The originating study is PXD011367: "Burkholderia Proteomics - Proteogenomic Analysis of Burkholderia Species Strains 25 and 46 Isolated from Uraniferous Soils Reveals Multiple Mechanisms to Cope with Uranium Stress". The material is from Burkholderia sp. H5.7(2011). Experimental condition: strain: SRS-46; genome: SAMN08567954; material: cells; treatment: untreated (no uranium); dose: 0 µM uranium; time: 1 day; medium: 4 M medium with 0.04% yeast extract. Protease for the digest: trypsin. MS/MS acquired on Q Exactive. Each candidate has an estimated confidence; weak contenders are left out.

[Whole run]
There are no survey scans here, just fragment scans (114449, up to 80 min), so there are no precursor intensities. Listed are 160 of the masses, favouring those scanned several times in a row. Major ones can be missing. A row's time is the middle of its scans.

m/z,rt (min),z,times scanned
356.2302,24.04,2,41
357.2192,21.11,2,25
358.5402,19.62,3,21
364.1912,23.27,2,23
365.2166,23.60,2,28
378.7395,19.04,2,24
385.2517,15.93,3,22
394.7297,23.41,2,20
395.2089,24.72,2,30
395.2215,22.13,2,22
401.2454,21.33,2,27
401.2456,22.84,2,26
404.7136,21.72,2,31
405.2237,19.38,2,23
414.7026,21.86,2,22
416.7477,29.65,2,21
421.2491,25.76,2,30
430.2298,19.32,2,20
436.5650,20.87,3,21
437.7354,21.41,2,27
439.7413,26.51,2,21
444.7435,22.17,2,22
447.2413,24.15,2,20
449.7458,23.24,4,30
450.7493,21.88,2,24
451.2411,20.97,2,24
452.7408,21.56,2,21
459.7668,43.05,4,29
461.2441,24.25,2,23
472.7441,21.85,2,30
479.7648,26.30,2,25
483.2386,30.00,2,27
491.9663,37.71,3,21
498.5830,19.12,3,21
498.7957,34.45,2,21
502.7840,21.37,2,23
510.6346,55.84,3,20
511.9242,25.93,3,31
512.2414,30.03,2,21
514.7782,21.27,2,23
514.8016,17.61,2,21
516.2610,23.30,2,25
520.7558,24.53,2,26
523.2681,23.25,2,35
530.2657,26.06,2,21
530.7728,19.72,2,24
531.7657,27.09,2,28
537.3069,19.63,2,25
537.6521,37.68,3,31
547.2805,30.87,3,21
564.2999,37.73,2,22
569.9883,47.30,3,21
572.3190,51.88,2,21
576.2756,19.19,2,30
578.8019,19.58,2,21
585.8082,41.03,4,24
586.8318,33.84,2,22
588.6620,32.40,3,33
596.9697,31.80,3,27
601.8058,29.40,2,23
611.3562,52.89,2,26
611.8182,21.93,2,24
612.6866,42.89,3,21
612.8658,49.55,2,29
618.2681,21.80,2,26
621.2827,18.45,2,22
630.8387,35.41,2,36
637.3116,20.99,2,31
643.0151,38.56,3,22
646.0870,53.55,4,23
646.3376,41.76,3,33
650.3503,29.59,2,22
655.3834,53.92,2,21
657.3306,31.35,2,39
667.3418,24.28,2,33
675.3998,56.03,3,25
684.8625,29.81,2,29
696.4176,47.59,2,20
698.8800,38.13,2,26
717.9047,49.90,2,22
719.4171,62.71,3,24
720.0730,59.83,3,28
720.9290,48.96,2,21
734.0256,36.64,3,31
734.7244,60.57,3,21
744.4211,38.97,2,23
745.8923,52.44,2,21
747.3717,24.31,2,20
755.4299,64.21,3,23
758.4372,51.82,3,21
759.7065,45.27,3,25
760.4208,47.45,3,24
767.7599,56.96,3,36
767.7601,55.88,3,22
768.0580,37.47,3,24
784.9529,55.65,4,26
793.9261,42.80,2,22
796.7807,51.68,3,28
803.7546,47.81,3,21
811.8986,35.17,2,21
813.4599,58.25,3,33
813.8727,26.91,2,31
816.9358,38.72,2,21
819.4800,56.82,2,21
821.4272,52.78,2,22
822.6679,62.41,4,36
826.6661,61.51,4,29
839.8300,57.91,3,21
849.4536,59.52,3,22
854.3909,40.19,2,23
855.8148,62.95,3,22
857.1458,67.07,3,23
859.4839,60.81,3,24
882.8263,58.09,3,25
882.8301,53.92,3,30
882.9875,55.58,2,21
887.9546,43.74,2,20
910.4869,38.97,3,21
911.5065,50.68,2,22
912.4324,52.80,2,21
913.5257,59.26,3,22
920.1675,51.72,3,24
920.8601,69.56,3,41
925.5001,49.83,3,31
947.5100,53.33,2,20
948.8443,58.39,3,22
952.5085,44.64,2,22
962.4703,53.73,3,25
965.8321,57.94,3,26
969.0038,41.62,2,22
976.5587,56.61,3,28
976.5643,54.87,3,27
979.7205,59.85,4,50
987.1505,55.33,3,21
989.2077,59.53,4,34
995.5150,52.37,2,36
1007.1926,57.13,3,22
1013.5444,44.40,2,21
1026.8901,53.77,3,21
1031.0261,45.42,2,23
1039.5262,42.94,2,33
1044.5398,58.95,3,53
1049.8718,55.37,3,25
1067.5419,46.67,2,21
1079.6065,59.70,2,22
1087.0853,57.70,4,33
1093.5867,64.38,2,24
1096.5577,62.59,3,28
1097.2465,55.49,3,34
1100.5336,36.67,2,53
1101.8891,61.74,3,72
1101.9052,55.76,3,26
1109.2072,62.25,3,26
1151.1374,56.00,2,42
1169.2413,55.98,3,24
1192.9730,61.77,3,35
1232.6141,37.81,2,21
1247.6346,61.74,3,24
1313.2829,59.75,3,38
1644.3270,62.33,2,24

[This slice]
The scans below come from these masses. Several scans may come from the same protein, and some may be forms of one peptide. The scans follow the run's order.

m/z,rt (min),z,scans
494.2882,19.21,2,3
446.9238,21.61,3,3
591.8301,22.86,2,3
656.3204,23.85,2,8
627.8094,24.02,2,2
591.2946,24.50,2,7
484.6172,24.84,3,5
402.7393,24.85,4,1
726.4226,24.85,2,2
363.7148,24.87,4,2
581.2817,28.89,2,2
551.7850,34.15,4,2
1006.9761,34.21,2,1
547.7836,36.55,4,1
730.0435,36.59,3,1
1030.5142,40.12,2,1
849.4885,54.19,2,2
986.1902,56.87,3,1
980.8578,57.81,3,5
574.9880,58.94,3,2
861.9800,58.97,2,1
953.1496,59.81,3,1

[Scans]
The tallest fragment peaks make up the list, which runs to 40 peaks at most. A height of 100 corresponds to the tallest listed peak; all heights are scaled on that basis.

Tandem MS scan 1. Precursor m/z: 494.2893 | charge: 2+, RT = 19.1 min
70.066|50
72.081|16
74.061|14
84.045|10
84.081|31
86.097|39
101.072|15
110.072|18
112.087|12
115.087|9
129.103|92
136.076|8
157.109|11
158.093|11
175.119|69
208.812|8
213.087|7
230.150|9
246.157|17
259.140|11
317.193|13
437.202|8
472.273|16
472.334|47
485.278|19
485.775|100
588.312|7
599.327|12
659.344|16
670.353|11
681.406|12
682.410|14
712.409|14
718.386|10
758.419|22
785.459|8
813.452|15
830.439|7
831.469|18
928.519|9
Shortlist: {"RINNTLTR": "99%"}
From: Isocitrate lyase (WK53_16685, A0A119VBR7, Burkholderia ubonensis)
Fragment ions: {"y1": 175.119, "y6": 718.386, "y7": 831.469, "b5": 599.327, "b6": 712.409, "b7": 813.452, "y1-H2O": 157.109, "y1-NH3": 158.093, "y2-NH3": 259.140, "a7": 785.459, "p-NH3++": 485.775, "imm T": 74.061, "imm L/I": 86.097, "imm R-NH3": 112.087}

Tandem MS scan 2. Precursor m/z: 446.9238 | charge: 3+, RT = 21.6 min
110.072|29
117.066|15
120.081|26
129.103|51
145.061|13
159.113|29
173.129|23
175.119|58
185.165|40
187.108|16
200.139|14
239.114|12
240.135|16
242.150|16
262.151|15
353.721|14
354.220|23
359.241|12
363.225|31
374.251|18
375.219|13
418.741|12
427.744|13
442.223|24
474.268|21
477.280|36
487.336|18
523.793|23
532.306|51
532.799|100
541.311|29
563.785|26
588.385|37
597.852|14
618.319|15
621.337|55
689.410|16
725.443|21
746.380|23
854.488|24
Shortlist: {"GSLQVEHTIAKR": "99%"}
From: Isocitrate lyase (WK53_16685, A0A119VBR7, Burkholderia ubonensis)
Fragment ions: {"y1": 175.119, "y3": 374.251, "y4": 487.336, "y5": 588.385, "y6": 725.443, "y6++": 363.225, "y7": 854.488, "y7++": 427.744, "y8++": 477.280, "y9++": 541.311, "y10++": 597.852, "b2": 145.061, "y6-H2O++": 354.220, "y7-H2O++": 418.741, "y9-H2O++": 532.306, "y9-NH3++": 532.799, "b3-H2O": 240.135, "a2": 117.066, "int AK": 200.139, "int HT": 239.114, "int LQ": 242.150, "imm H": 110.072}

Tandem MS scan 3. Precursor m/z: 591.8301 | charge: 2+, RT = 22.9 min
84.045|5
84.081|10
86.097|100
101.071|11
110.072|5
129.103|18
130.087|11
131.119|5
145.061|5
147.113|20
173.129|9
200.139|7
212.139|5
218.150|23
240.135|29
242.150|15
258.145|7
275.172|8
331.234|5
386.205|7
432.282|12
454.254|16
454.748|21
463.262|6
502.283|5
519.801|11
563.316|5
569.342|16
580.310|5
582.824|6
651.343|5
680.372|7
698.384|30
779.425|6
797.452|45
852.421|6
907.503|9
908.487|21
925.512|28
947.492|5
Against scan 2, the neutral mass is about 156.10 Da lighter. The peaks in common include scan 2's b2. Moved by the same mass: scan 2's y3 to 218.150 (y2 here), y4 to 331.234 (y3 here), y5 to 432.282 (y4 here), y6 to 569.342 (y5 here), y7 to 698.384 (y6 here).
Shortlist: {"GSLQVEHTIAK": "99%"}
From: Isocitrate lyase (WK53_16685, A0A119VBR7, Burkholderia ubonensis)
Fragment ions: {"y1": 147.113, "y2": 218.150, "y3": 331.234, "y4": 432.282, "y5": 569.342, "y6": 698.384, "y7": 797.452, "y8": 925.512, "y8++": 463.262, "y9++": 519.801, "y10++": 563.316, "b2": 145.061, "b3": 258.145, "b4": 386.205, "b8": 852.421, "y1-H2O": 129.103, "y1-NH3": 130.087, "y2-H2O": 200.139, "y6-H2O": 680.372, "y8-H2O": 907.503, "y8-NH3": 908.487, "y8-H2O++": 454.254, "y8-NH3++": 454.748, "b3-H2O": 240.135, "b9-H2O": 947.492, "p-H2O++": 582.824, "int LQ": 242.150, "imm E-H2O": 84.045, "imm K-NH3": 84.081, "imm L/I": 86.097, "imm Q": 101.071, "imm H": 110.072}

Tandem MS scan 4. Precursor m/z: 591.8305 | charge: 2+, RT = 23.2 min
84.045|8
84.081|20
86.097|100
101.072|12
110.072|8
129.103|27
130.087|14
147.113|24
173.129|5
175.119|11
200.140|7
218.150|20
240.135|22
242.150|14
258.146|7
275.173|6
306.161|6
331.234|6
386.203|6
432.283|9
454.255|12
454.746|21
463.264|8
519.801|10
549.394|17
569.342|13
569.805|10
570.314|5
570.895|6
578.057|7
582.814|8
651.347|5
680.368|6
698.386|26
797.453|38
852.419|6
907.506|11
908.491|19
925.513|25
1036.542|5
Same precursor as scan 3 and at about the same time. Recurring here: scan 3's y3, y4, y5, y6, y7, y8, y8++ and y9++.
Shortlist: {"GSLQVEHTIAK": "99%"}
From: Isocitrate lyase (WK53_16685, A0A119VBR7, Burkholderia ubonensis)
Fragment ions: {"y1": 147.113, "y2": 218.150, "y3": 331.234, "y4": 432.283, "y5": 569.342, "y6": 698.386, "y7": 797.453, "y8": 925.513, "y8++": 463.264, "y9++": 519.801, "b3": 258.146, "b4": 386.203, "b8": 852.419, "b10": 1036.542, "y1-H2O": 129.103, "y1-NH3": 130.087, "y2-H2O": 200.140, "y6-H2O": 680.368, "y8-H2O": 907.506, "y8-NH3": 908.491, "y8-H2O++": 454.255, "y8-NH3++": 454.746, "b3-H2O": 240.135, "int LQ": 242.150, "imm E-H2O": 84.045, "imm K-NH3": 84.081, "imm L/I": 86.097, "imm Q": 101.072, "imm H": 110.072}

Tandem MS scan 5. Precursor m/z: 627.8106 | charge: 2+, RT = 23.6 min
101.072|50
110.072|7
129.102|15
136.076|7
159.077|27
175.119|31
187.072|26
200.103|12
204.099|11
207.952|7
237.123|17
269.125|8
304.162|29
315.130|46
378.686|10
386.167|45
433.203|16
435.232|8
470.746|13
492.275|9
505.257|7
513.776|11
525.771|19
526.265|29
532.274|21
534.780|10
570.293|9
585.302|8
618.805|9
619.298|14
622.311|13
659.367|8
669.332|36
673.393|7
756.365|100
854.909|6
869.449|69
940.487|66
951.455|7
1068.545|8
Shortlist: {"DAQALSHVEER": "99%"}
From: Cobalamin biosynthesis protein CobW (WJ33_36055, A0A103QW22, Burkholderia ubonensis)
Fragment ions: {"y1": 175.119, "y2": 304.162, "y3": 433.203, "y4": 532.274, "y5": 669.332, "y6": 756.365, "y6++": 378.686, "y7": 869.449, "y7++": 435.232, "y8": 940.487, "y8++": 470.746, "y9": 1068.545, "y9++": 534.780, "y10++": 570.293, "b2": 187.072, "b3": 315.130, "b4": 386.167, "b9": 951.455, "y9-H2O++": 525.771, "y9-NH3++": 526.265, "a2": 159.077, "p-H2O++": 618.805, "p-NH3++": 619.298, "int AQ": 200.103, "imm Q": 101.072, "imm H": 110.072}

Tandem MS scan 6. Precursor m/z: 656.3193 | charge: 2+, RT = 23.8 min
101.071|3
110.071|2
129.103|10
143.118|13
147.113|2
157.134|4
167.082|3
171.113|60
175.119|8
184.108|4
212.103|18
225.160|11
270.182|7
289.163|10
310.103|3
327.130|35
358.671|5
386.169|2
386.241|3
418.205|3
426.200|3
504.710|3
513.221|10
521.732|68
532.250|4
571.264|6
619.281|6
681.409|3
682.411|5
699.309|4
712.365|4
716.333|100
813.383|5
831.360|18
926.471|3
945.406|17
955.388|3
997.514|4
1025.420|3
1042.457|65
Shortlist: {"DAQALSH[+57.0215]VEER": "20%", "DAQALSHVE[+57.0215]ER": "10%", "DAQALSHVEE[+57.0215]R": "10%"}
The peaks do not settle the modification site.
From: Cobalamin biosynthesis protein CobW (WJ33_36055, A0A103QW22, Burkholderia ubonensis), if the peptide is right
Fragment ions for the leading candidate: {"y1": 175.119, "y6": 813.383, "y7": 926.471, "y8": 997.514, "b4": 386.169, "imm Q": 101.071, "imm H": 110.071}

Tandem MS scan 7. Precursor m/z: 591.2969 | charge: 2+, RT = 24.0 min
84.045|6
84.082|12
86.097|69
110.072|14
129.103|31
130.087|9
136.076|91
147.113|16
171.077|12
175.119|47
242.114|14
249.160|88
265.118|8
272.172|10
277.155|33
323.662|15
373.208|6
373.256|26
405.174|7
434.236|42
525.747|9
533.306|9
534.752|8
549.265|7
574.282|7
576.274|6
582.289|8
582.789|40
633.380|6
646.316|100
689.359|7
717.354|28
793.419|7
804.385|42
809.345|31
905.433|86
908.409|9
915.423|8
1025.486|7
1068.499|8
Shortlist: {"RSYSAEDVVR": "90%"}
From: a variant or close relative of Isocitrate lyase (WK53_16685, A0A119VBR7, Burkholderia ubonensis)
Fragment ions: {"y1": 175.119, "y3": 373.256, "y9": 1025.486, "b7": 809.345, "b7++": 405.174, "b8": 908.409, "p-H2O++": 582.289, "p-NH3++": 582.789, "imm E-H2O": 84.045, "imm Y": 136.076}

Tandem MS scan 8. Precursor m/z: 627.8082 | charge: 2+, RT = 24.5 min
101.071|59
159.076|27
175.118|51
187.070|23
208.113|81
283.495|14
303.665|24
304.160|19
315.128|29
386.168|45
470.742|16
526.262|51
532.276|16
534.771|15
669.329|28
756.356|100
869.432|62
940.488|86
The same precursor as scan 5. The peaks in common include that scan's y2, y4, y5, y6, y7, y8, y8++ and y9++.
Shortlist: {"DAQALSHVEER": "99%"}
From: Cobalamin biosynthesis protein CobW (WJ33_36055, A0A103QW22, Burkholderia ubonensis)
Fragment ions: {"y1": 175.118, "y2": 304.160, "y4": 532.276, "y5": 669.329, "y6": 756.356, "y7": 869.432, "y8": 940.488, "y8++": 470.742, "y9++": 534.771, "b2": 187.070, "b3": 315.128, "b4": 386.168, "y9-NH3++": 526.262, "a2": 159.076, "imm Q": 101.071}

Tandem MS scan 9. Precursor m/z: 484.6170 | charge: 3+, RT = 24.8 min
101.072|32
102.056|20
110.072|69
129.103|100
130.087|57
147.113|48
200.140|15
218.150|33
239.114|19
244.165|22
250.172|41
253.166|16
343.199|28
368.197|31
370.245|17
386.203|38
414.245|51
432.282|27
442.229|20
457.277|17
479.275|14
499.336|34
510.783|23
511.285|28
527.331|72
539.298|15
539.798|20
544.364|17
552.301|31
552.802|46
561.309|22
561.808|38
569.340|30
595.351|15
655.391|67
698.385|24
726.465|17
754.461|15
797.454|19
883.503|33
Relative to scan 4, this peptide measures about 269.18 Da heavier. Recurring here: scan 4's y1, y2, y4, y5, y6 and y7. Shifted by that mass: that scan's b3 to 527.331 (b5 here), b4 to 655.391 (b6 here).
Shortlist: {"LRGSLQVEHTIAK": "99%"}
From: Isocitrate lyase (WK53_16685, A0A119VBR7, Burkholderia ubonensis)
Fragment ions: {"y1": 147.113, "y2": 218.150, "y4": 432.282, "y5": 569.340, "y6": 698.385, "y7": 797.454, "b4": 414.245, "b5": 527.331, "b6": 655.391, "b7": 754.461, "b8": 883.503, "b9++": 510.783, "b10++": 561.309, "y1-H2O": 129.103, "y1-NH3": 130.087, "y2-H2O": 200.140, "y9-NH3++": 511.285, "b2-NH3": 253.166, "b10-H2O++": 552.301, "a5": 499.336, "a7": 726.465, "int HT": 239.114, "int GSLQ": 386.203, "imm Q": 101.072, "imm E": 102.056, "imm H": 110.072}

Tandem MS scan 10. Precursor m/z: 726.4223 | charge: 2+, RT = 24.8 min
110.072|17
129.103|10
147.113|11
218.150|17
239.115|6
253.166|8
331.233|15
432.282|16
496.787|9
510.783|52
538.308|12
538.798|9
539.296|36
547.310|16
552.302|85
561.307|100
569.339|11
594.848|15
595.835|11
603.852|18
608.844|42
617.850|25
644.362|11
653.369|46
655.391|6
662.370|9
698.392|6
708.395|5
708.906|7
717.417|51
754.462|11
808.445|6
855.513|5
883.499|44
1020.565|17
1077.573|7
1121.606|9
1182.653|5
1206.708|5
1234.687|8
Same neutral mass as scan 9, at another charge and at about the same time. Recurring here: that scan's b8, b9++, b10++, y1, y2, y4, y5 and y6.
Shortlist: {"LRGSLQVEHTIAK": "99%"}
From: Isocitrate lyase (WK53_16685, A0A119VBR7, Burkholderia ubonensis)
Fragment ions: {"y1": 147.113, "y2": 218.150, "y3": 331.233, "y4": 432.282, "y5": 569.339, "y6": 698.392, "y11": 1182.653, "b6": 655.391, "b7": 754.462, "b8": 883.499, "b9": 1020.565, "b9++": 510.783, "b10": 1121.606, "b10++": 561.307, "b11": 1234.687, "b11++": 617.850, "b12++": 653.369, "y1-H2O": 129.103, "b2-NH3": 253.166, "b10-H2O++": 552.302, "b11-H2O++": 608.844, "b12-H2O++": 644.362, "p-H2O++": 717.417, "int HT": 239.115, "imm H": 110.072}

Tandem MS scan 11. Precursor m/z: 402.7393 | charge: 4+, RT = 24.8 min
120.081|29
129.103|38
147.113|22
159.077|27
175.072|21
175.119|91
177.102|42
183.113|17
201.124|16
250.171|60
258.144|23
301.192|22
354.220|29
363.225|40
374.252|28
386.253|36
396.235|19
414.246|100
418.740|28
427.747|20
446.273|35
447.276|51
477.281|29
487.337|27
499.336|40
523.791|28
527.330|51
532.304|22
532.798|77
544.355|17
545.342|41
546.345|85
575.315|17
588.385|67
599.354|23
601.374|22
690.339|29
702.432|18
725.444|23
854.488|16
Against scan 10, this peptide measures about 156.10 Da heavier. Moved by the same mass: that scan's y2 to 374.252 (y3 here), y3 to 487.337 (y4 here), y4 to 588.385 (y5 here), y5 to 725.444 (y6 here), y6 to 854.488 (y7 here).
Shortlist: {"LRGSLQVEHTIAKR": "99%"}
From: Isocitrate lyase (WK53_16685, A0A119VBR7, Burkholderia ubonensis)
Fragment ions: {"y1": 175.119, "y3": 374.252, "y4": 487.337, "y5": 588.385, "y6": 725.444, "y6++": 363.225, "y7": 854.488, "y7++": 427.747, "y8++": 477.281, "b4": 414.246, "b5": 527.330, "y6-H2O++": 354.220, "y7-H2O++": 418.740, "y9-H2O++": 532.304, "y9-NH3++": 532.798, "b4-H2O": 396.235, "a4": 386.253, "a5": 499.336, "int SL-H2O": 183.113, "int SL": 201.124, "int GSL": 258.144}

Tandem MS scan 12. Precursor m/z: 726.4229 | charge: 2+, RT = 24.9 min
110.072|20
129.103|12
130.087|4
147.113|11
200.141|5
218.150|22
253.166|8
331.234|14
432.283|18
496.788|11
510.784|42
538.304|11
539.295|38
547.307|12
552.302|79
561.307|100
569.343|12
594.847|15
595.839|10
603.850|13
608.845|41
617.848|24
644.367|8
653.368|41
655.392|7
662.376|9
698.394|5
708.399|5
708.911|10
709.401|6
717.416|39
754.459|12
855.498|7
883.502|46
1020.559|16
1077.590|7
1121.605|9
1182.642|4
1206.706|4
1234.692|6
The same precursor as scan 10 and at about the same time. Shared peaks include that scan's b11++, b12++, y1, y2, y3, y4, y5 and y11.
Shortlist: {"LRGSLQVEHTIAK": "99%"}
From: Isocitrate lyase (WK53_16685, A0A119VBR7, Burkholderia ubonensis)
Fragment ions: {"y1": 147.113, "y2": 218.150, "y3": 331.234, "y4": 432.283, "y5": 569.343, "y11": 1182.642, "b6": 655.392, "b7": 754.459, "b8": 883.502, "b9": 1020.559, "b9++": 510.784, "b10": 1121.605, "b10++": 561.307, "b11": 1234.692, "b11++": 617.848, "b12++": 653.368, "y1-H2O": 129.103, "y1-NH3": 130.087, "y2-H2O": 200.141, "b2-NH3": 253.166, "b10-H2O++": 552.302, "b11-H2O++": 608.845, "b12-H2O++": 644.367, "p-H2O++": 717.416, "imm H": 110.072}

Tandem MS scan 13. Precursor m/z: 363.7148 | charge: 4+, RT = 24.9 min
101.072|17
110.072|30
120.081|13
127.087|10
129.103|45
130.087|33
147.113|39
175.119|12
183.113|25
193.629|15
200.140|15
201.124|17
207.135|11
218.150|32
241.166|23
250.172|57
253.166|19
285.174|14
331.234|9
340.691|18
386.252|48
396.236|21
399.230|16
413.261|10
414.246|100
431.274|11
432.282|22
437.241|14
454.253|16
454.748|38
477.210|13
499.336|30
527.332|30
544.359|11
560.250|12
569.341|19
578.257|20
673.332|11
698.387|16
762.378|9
Same neutral mass as scan 10, at another charge and at about the same time. Recurring here: that scan's y1, y2, y3, y4, y5 and y6.
Shortlist: {"LRGSLQVEHTIAK": "99%"}
From: Isocitrate lyase (WK53_16685, A0A119VBR7, Burkholderia ubonensis)
Fragment ions: {"y1": 147.113, "y2": 218.150, "y3": 331.234, "y4": 432.282, "y5": 569.341, "y5++": 285.174, "y6": 698.387, "y7++": 399.230, "b4": 414.246, "b5": 527.332, "y1-H2O": 129.103, "y1-NH3": 130.087, "y2-H2O": 200.140, "y2-NH3": 201.124, "y6-H2O++": 340.691, "y8-H2O++": 454.253, "y8-NH3++": 454.748, "b2-NH3": 253.166, "b2-NH3++": 127.087, "b4-H2O": 396.236, "a4": 386.252, "a5": 499.336, "imm Q": 101.072, "imm H": 110.072}

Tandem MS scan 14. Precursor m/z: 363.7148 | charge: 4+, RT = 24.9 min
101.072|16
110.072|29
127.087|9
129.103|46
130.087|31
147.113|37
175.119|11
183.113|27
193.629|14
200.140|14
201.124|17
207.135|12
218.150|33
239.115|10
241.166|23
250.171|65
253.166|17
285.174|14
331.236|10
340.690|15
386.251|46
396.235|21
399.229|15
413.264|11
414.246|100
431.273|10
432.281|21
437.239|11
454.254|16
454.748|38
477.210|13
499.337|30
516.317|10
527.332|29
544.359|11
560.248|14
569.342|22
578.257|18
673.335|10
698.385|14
The same precursor as scan 13 and at about the same time. Recurring here: scan 13's y1, y2, y3, y4, y5, y5++, y6 and y7++.
Shortlist: {"LRGSLQVEHTIAK": "99%"}
From: Isocitrate lyase (WK53_16685, A0A119VBR7, Burkholderia ubonensis)
Fragment ions: {"y1": 147.113, "y2": 218.150, "y3": 331.236, "y4": 432.281, "y5": 569.342, "y5++": 285.174, "y6": 698.385, "y7++": 399.229, "b4": 414.246, "b5": 527.332, "y1-H2O": 129.103, "y1-NH3": 130.087, "y2-H2O": 200.140, "y2-NH3": 201.124, "y6-H2O++": 340.690, "y8-H2O++": 454.254, "y8-NH3++": 454.748, "b2-NH3": 253.166, "b2-NH3++": 127.087, "b4-H2O": 396.235, "a4": 386.251, "a5": 499.337, "int HT": 239.115, "imm Q": 101.072, "imm H": 110.072}

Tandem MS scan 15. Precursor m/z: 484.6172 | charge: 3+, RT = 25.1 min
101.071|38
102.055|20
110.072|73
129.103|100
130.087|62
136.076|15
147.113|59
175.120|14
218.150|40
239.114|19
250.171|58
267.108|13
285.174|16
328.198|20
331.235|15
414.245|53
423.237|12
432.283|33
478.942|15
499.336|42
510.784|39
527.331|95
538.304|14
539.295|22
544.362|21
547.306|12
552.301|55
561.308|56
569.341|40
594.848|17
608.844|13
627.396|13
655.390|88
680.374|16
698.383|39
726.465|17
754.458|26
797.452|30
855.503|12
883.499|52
Same neutral mass as scan 10, in a different charge state and at about the same time. The peaks in common include scan 10's b9++, b10++, y1, y2, y3, y4, y5 and y6.
Shortlist: {"LRGSLQVEHTIAK": "99%"}
From: Isocitrate lyase (WK53_16685, A0A119VBR7, Burkholderia ubonensis)
Fragment ions: {"y1": 147.113, "y2": 218.150, "y3": 331.235, "y4": 432.283, "y5": 569.341, "y5++": 285.174, "y6": 698.383, "y7": 797.452, "b4": 414.245, "b5": 527.331, "b6": 655.390, "b6++": 328.198, "b7": 754.458, "b8": 883.499, "b9++": 510.784, "b10++": 561.308, "y1-H2O": 129.103, "y1-NH3": 130.087, "y6-H2O": 680.374, "b10-H2O++": 552.301, "b11-H2O++": 608.844, "a5": 499.336, "a6": 627.396, "a7": 726.465, "a8": 855.503, "p-NH3+++": 478.942, "int HT": 239.114, "int EH": 267.108, "int HTIA": 423.237, "imm Q": 101.071, "imm E": 102.055, "imm H": 110.072}

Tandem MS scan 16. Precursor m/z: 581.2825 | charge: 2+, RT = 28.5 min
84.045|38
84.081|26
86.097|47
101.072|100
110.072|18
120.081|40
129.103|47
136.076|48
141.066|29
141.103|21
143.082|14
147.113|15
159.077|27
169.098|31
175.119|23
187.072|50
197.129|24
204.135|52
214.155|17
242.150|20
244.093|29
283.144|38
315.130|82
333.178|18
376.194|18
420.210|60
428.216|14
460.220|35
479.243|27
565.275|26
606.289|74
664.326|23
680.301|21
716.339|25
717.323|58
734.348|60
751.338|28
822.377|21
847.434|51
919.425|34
Shortlist: {"ADQIQWSEGK": "99%"}
From: Isocitrate lyase (WK53_16685, A0A119VBR7, Burkholderia ubonensis)
Fragment ions: {"y1": 147.113, "y2": 204.135, "y3": 333.178, "y4": 420.210, "y5": 606.289, "y6": 734.348, "y7": 847.434, "b2": 187.072, "b3": 315.130, "b4": 428.216, "y1-H2O": 129.103, "y6-H2O": 716.339, "y6-NH3": 717.323, "y8-H2O++": 479.243, "a2": 159.077, "int QI-CO": 214.155, "int QI": 242.150, "int DQ": 244.093, "imm E-H2O": 84.045, "imm K-NH3": 84.081, "imm L/I": 86.097, "imm Q": 101.072}

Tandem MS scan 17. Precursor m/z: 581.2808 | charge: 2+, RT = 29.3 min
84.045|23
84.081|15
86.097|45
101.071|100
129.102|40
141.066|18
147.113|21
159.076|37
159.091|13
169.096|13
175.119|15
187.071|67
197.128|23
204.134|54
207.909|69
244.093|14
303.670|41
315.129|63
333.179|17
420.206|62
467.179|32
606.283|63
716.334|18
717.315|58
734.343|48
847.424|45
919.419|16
Same precursor as scan 16. The peaks in common include scan 16's b3, y1, y2, y3, y4, y5, y6 and y7.
Shortlist: {"ADQIQWSEGK": "99%"}
From: Isocitrate lyase (WK53_16685, A0A119VBR7, Burkholderia ubonensis)
Fragment ions: {"y1": 147.113, "y2": 204.134, "y3": 333.179, "y4": 420.206, "y5": 606.283, "y6": 734.343, "y7": 847.424, "b2": 187.071, "b3": 315.129, "y1-H2O": 129.102, "y6-H2O": 716.334, "y6-NH3": 717.315, "a2": 159.076, "int DQ": 244.093, "imm E-H2O": 84.045, "imm K-NH3": 84.081, "imm L/I": 86.097, "imm Q": 101.071, "imm W": 159.091}

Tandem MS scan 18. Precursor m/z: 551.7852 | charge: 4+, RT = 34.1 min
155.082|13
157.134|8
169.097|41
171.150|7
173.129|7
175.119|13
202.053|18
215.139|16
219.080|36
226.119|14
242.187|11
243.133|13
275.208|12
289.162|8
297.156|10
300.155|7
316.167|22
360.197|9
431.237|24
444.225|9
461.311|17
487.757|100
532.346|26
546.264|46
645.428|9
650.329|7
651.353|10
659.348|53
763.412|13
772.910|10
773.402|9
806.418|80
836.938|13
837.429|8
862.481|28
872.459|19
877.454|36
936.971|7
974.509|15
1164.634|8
Shortlist: {"AM[+15.9949]IEAGASGVHFEDQLASVKK": "99%"}
From: Isocitrate lyase (WK53_16685, A0A119VBR7, Burkholderia ubonensis)
Fragment ions: {"y2": 275.208, "y4": 461.311, "y5": 532.346, "y6": 645.428, "y10": 1164.634, "y11++": 651.353, "y14++": 772.910, "y16++": 836.938, "y17++": 872.459, "y18++": 936.971, "b2": 219.080, "b2-CH4SO": 155.082}

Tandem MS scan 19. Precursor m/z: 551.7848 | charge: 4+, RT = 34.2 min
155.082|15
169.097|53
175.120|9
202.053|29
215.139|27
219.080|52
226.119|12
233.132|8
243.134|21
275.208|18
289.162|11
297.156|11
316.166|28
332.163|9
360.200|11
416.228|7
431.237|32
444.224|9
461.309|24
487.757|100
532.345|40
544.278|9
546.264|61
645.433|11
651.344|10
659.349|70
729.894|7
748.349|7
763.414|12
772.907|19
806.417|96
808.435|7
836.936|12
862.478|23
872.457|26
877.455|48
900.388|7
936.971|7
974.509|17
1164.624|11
The same precursor as scan 18 and at about the same time. The peaks in common include that scan's y5, y6, y10, y11++, y14++, y16++, y17++ and y18++.
Shortlist: {"AM[+15.9949]IEAGASGVHFEDQLASVKK": "99%"}
From: Isocitrate lyase (WK53_16685, A0A119VBR7, Burkholderia ubonensis)
Fragment ions: {"y2": 275.208, "y4": 461.309, "y5": 532.345, "y6": 645.433, "y10": 1164.624, "y11++": 651.344, "y14++": 772.907, "y15++": 808.435, "y16++": 836.936, "y17++": 872.457, "y18++": 936.971, "b2": 219.080, "b3": 332.163, "b2-CH4SO": 155.082}

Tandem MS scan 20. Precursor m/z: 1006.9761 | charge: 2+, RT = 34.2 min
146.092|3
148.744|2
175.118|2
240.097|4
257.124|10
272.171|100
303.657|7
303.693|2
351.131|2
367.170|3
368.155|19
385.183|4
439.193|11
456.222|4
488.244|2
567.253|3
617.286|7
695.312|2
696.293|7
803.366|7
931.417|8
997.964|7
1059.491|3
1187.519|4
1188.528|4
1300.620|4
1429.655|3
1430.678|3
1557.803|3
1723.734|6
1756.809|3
Shortlist: {"QQQAQELQQQWETDPR": "99%"}
From: a variant or close relative of Isocitrate lyase (WK53_16685, A0A119VBR7, Burkholderia ubonensis)
Fragment ions: {"y1": 175.118, "y2": 272.171, "y4": 488.244, "y5": 617.286, "y6": 803.366, "y7": 931.417, "y8": 1059.491, "y10": 1300.620, "y11": 1429.655, "y14": 1756.809, "b2": 257.124, "b3": 385.183, "b4": 456.222, "b2-NH3": 240.097, "b3-H2O": 367.170, "b3-NH3": 368.155, "b4-NH3": 439.193, "b5-NH3": 567.253, "b6-H2O": 695.312, "b6-NH3": 696.293, "b14-H2O": 1723.734, "p-H2O++": 997.964}

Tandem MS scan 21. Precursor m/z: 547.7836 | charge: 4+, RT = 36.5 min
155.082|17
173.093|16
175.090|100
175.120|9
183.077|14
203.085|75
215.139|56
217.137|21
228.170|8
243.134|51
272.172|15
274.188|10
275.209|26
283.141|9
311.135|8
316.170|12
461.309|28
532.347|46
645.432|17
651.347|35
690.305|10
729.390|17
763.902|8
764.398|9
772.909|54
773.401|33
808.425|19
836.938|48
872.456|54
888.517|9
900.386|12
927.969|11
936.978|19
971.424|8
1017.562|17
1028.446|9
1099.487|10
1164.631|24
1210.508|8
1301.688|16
Against scan 19, this peptide measures about 16.00 Da lighter. The peaks in common include scan 19's y6, y10, y11++, y14++, y15++, y16++, y17++ and y18++.
Shortlist: {"AMIEAGASGVHFEDQLASVKK": "99%"}
From: Isocitrate lyase (WK53_16685, A0A119VBR7, Burkholderia ubonensis)
Fragment ions: {"y2": 275.209, "y4": 461.309, "y5": 532.347, "y6": 645.432, "y8": 888.517, "y9": 1017.562, "y10": 1164.631, "y11": 1301.688, "y11++": 651.347, "y13++": 729.390, "y14++": 772.909, "y15++": 808.425, "y16++": 836.938, "y17++": 872.456, "y18++": 936.978, "b2": 203.085, "b3": 316.170, "y14-H2O++": 763.902, "y14-NH3++": 764.398, "y18-H2O++": 927.969, "a2": 175.090, "int IE-CO": 215.139, "int VK": 228.170, "int IE": 243.134}

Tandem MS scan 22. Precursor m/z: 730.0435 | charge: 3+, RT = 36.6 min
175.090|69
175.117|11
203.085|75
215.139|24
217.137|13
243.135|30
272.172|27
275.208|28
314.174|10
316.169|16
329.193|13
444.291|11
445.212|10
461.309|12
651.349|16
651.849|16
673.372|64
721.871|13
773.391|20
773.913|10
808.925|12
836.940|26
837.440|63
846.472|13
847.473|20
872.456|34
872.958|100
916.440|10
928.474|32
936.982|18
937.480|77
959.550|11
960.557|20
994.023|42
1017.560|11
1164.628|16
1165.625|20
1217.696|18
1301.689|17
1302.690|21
The same neutral mass as scan 21, at another charge and at about the same time. Recurring here: that scan's y4, y9, y10, y11, y11++, y16++, y17++ and y18++.
Shortlist: {"AMIEAGASGVHFEDQLASVKK": "90%"}
From: Isocitrate lyase (WK53_16685, A0A119VBR7, Burkholderia ubonensis)
Fragment ions: {"y2": 275.208, "y4": 461.309, "y9": 1017.560, "y10": 1164.628, "y11": 1301.689, "y11++": 651.349, "y16++": 836.940, "y17++": 872.456, "y18++": 936.982, "b2": 203.085, "b3": 316.169, "b4": 445.212, "a2": 175.090, "int IEA": 314.174, "y11++ iso1": 651.849, "y10 iso1": 1165.625, "y11 iso1": 1302.690}

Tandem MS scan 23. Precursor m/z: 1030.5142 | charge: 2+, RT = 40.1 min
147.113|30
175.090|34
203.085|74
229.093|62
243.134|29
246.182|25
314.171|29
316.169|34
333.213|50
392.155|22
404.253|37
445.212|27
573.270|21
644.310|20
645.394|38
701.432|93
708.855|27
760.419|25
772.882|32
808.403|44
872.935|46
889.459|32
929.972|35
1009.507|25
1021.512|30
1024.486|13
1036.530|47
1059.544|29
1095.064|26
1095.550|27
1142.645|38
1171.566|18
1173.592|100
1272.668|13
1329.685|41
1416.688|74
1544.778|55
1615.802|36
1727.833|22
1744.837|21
Compared with scan 21, this peptide measures about 128.09 Da lighter. The peaks in common include scan 21's b2 and b3. Shifted by that mass: that scan's y2 to 147.113 (y1 here), y4 to 333.213 (y3 here), y5 to 404.253 (y4 here), y8 to 760.419 (y7 here), y9 to 889.459 (y8 here).
Shortlist: {"AMIEAGASGVHFEDQLASVK": "99%"}
From: Isocitrate lyase (WK53_16685, A0A119VBR7, Burkholderia ubonensis)
Fragment ions: {"y1": 147.113, "y2": 246.182, "y3": 333.213, "y4": 404.253, "y6": 645.394, "y7": 760.419, "y8": 889.459, "y9": 1036.530, "y10": 1173.592, "y11": 1272.668, "y12": 1329.685, "y13": 1416.688, "y13++": 708.855, "y15": 1544.778, "y15++": 772.882, "y16": 1615.802, "y16++": 808.403, "y17": 1744.837, "y17++": 872.935, "b2": 203.085, "b3": 316.169, "b4": 445.212, "b6": 573.270, "b7": 644.310, "b11": 1024.486, "b12": 1171.566, "b17": 1727.833, "a2": 175.090, "p-H2O++": 1021.512, "int IE": 243.134, "int IEA": 314.171}

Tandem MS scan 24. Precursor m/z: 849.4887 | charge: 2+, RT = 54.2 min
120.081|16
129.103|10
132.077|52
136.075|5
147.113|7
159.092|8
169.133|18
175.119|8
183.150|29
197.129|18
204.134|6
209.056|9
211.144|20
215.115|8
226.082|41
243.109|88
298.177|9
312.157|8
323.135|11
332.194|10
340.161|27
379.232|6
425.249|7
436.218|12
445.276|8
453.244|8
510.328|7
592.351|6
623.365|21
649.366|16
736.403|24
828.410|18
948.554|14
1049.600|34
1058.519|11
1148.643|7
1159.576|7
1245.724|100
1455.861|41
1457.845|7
Shortlist: {"NQPLPVTVLSGFLGAGK": "99%"}
From: Cobalamin biosynthesis protein CobW (WJ33_36055, A0A103QW22, Burkholderia ubonensis)
Fragment ions: {"y1": 147.113, "y2": 204.134, "y4": 332.194, "y5": 445.276, "y6": 592.351, "y8": 736.403, "y9++": 425.249, "y10": 948.554, "y13": 1245.724, "y13++": 623.365, "y15": 1455.861, "b2": 243.109, "b3": 340.161, "b4": 453.244, "b6": 649.366, "b10": 1049.600, "y1-H2O": 129.103, "b2-NH3": 226.082, "b3-NH3": 323.135, "b4-NH3": 436.218, "a2": 215.115, "int PV-CO": 169.133, "int PL-CO": 183.150, "int PV": 197.129, "int PL": 211.144, "int PVT": 298.177, "int PVTVL": 510.328, "imm F": 120.081}

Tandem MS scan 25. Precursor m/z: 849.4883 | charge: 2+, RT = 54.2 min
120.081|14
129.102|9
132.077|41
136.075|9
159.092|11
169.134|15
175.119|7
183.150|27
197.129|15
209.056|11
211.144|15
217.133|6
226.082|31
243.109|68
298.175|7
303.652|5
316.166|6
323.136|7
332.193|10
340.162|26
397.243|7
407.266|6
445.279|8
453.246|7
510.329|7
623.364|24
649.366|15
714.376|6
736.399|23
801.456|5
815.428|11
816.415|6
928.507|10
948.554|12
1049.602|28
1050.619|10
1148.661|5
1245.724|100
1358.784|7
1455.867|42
The same precursor as scan 24 and at about the same time. Shared peaks include that scan's b10, y4, y5, y8, y10, y13, y13++ and y15.
Shortlist: {"NQPLPVTVLSGFLGAGK": "99%"}
From: Cobalamin biosynthesis protein CobW (WJ33_36055, A0A103QW22, Burkholderia ubonensis)
Fragment ions: {"y4": 332.193, "y5": 445.279, "y8": 736.399, "y10": 948.554, "y12": 1148.661, "y13": 1245.724, "y13++": 623.364, "y15": 1455.867, "b2": 243.109, "b3": 340.162, "b4": 453.246, "b6": 649.366, "b10": 1049.602, "y1-H2O": 129.102, "b2-NH3": 226.082, "b3-NH3": 323.136, "int PV-CO": 169.134, "int PL-CO": 183.150, "int PV": 197.129, "int PL": 211.144, "int PVT": 298.175, "int PVTV": 397.243, "int PLPV": 407.266, "int PVTVL": 510.329, "imm F": 120.081}

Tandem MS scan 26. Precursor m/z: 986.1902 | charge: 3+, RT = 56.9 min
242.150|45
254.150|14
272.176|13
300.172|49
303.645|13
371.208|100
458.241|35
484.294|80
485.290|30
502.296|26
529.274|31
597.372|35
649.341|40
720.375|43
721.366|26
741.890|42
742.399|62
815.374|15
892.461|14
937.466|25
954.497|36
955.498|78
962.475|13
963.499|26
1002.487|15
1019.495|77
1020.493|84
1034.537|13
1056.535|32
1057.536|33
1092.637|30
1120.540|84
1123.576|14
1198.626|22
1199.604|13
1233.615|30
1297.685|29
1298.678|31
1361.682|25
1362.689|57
Shortlist: unassigned

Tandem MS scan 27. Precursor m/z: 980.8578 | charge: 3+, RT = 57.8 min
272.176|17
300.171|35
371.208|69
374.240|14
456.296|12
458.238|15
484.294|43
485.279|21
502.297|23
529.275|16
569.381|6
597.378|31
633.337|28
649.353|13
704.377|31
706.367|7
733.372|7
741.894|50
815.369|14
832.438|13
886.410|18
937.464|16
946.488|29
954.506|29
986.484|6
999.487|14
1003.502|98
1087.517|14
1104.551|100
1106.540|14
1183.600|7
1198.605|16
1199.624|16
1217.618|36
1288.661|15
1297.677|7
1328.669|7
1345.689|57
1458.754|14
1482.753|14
Shortlist: unassigned

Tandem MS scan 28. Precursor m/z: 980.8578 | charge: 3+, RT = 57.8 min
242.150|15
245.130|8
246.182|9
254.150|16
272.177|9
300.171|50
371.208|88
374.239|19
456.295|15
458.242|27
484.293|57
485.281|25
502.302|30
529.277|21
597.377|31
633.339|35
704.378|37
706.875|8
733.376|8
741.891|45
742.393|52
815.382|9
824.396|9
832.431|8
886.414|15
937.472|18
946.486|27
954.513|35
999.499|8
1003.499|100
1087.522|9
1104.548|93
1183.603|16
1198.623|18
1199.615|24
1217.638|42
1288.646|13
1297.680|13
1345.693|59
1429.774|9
Shortlist: unassigned

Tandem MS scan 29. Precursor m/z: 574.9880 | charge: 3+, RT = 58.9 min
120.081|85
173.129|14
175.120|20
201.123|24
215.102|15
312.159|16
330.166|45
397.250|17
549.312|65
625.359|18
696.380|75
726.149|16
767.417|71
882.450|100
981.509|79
Shortlist: {"LDTLVTVVDAFNFLR": "99%"}
From: Cobalamin biosynthesis protein CobW (WJ33_36055, A0A103QW22, Burkholderia ubonensis)
Fragment ions: {"y1": 175.120, "y4": 549.312, "y5": 696.380, "y6": 767.417, "y7": 882.450, "y8": 981.509, "b3": 330.166, "b3-H2O": 312.159, "b6-H2O": 625.359, "a2": 201.123, "int VD": 215.102, "imm F": 120.081}

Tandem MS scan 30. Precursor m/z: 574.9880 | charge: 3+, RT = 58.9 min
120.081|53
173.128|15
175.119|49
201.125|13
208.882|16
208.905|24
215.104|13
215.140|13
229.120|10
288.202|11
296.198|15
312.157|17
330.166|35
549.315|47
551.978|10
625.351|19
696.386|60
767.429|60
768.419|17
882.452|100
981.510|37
The same precursor as scan 29 and at about the same time. Shared peaks include that scan's b3, y1, y4, y5, y6, y7 and y8.
Shortlist: {"LDTLVTVVDAFNFLR": "99%"}
From: Cobalamin biosynthesis protein CobW (WJ33_36055, A0A103QW22, Burkholderia ubonensis)
Fragment ions: {"y1": 175.119, "y2": 288.202, "y4": 549.315, "y5": 696.386, "y6": 767.429, "y7": 882.452, "y8": 981.510, "b2": 229.120, "b3": 330.166, "b3-H2O": 312.157, "b6-H2O": 625.351, "a2": 201.125, "int VD": 215.104, "int TL": 215.140, "imm F": 120.081}

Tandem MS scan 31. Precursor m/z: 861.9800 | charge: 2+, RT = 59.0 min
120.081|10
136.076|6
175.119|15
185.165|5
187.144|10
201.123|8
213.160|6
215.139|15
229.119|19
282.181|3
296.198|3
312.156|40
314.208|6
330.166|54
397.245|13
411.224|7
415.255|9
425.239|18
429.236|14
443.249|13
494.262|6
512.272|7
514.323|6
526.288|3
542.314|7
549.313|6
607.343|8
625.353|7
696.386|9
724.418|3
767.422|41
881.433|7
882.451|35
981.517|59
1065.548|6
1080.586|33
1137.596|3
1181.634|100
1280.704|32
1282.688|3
Same neutral mass as scan 29, at another charge and at about the same time. Shared peaks include that scan's b3, y1, y4, y5, y6, y7 and y8.
Shortlist: {"LDTLVTVVDAFNFLR": "99%"}
From: Cobalamin biosynthesis protein CobW (WJ33_36055, A0A103QW22, Burkholderia ubonensis)
Fragment ions: {"y1": 175.119, "y4": 549.313, "y5": 696.386, "y6": 767.422, "y7": 882.451, "y8": 981.517, "y9": 1080.586, "y10": 1181.634, "y11": 1280.704, "b2": 229.119, "b3": 330.166, "b4": 443.249, "b5": 542.314, "b3-H2O": 312.156, "b4-H2O": 425.239, "b6-H2O": 625.353, "a2": 201.123, "a4": 415.255, "a5": 514.323, "int LV-CO": 185.165, "int TL-CO": 187.144, "int LV": 213.160, "int TL": 215.139, "int TLV-H2O": 296.198, "int TLV": 314.208, "int DTLV": 429.236, "imm F": 120.081}

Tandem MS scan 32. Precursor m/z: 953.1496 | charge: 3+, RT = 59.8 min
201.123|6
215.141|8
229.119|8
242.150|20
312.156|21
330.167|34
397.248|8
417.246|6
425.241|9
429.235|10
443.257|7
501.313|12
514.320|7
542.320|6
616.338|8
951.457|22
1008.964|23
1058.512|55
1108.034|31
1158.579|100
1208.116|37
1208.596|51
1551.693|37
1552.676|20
Against scan 31, this peptide measures about 1134.48 Da heavier. Recurring here: scan 31's b2, b3, b4 and b5.
Shortlist: {"LDTLVTVVDAFNFLRDYGSDDALAAR": "90%"}
From: Cobalamin biosynthesis protein CobW (WJ33_36055, A0A103QW22, Burkholderia ubonensis)
Fragment ions: {"y5": 501.313, "y6": 616.338, "y17++": 951.457, "y18++": 1008.964, "y19++": 1058.512, "y20++": 1108.034, "y21++": 1158.579, "y22++": 1208.116, "b2": 229.119, "b3": 330.167, "b4": 443.257, "b5": 542.320, "b3-H2O": 312.156, "b4-H2O": 425.241, "a2": 201.123, "int TL": 215.141, "int DTLV": 429.235}

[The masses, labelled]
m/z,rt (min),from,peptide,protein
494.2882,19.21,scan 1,RINNTLTR,Isocitrate lyase (A0A119VBR7)
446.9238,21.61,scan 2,GSLQVEHTIAKR,Isocitrate lyase (A0A119VBR7)
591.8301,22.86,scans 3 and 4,GSLQVEHTIAK,Isocitrate lyase (A0A119VBR7)
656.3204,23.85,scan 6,DAQALSH[+57.0215]VEER (only a guess),"Cobalamin biosynthesis protein CobW (A0A103QW22), if the peptide is right"
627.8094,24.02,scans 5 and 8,DAQALSHVEER,Cobalamin biosynthesis protein CobW (A0A103QW22)
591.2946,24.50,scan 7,RSYSAEDVVR,a variant or close relative of Isocitrate lyase (A0A119VBR7)
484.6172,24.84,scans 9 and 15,LRGSLQVEHTIAK,Isocitrate lyase (A0A119VBR7)
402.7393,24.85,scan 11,LRGSLQVEHTIAKR,Isocitrate lyase (A0A119VBR7)
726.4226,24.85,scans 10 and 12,LRGSLQVEHTIAK,Isocitrate lyase (A0A119VBR7)
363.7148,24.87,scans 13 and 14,LRGSLQVEHTIAK,Isocitrate lyase (A0A119VBR7)
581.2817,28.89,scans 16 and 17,ADQIQWSEGK,Isocitrate lyase (A0A119VBR7)
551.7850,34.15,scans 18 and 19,AM[+15.9949]IEAGASGVHFEDQLASVKK,Isocitrate lyase (A0A119VBR7)
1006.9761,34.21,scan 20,QQQAQELQQQWETDPR,a variant or close relative of Isocitrate lyase (A0A119VBR7)
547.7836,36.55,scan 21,AMIEAGASGVHFEDQLASVKK,Isocitrate lyase (A0A119VBR7)
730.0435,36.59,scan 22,AMIEAGASGVHFEDQLASVKK,Isocitrate lyase (A0A119VBR7)
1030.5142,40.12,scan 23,AMIEAGASGVHFEDQLASVK,Isocitrate lyase (A0A119VBR7)
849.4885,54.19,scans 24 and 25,NQPLPVTVLSGFLGAGK,Cobalamin biosynthesis protein CobW (A0A103QW22)
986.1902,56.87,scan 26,unassigned,-
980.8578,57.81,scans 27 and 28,unassigned,-
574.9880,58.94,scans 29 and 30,LDTLVTVVDAFNFLR,Cobalamin biosynthesis protein CobW (A0A103QW22)
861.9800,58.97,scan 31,LDTLVTVVDAFNFLR,Cobalamin biosynthesis protein CobW (A0A103QW22)
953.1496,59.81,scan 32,LDTLVTVVDAFNFLRDYGSDDALAAR,Cobalamin biosynthesis protein CobW (A0A103QW22)

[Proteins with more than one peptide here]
- Scans 1, 2, 3, 4, 7, 9, 10, 11, 12, 13, 14, 15, 16, 17, 18, 19, 20, 21, 22 and 23: 10 peptides of Isocitrate lyase (WK53_16685, A0A119VBR7, Burkholderia ubonensis) or of its close relatives.
- Scans 5, 8, 24, 25, 29, 30, 31 and 32: 4 peptides of Cobalamin biosynthesis protein CobW (WJ33_36055, A0A103QW22, Burkholderia ubonensis). These scans cover residues 6-22, 57-67 and 133-158 of its 442 residues. Scan 6 may belong here too.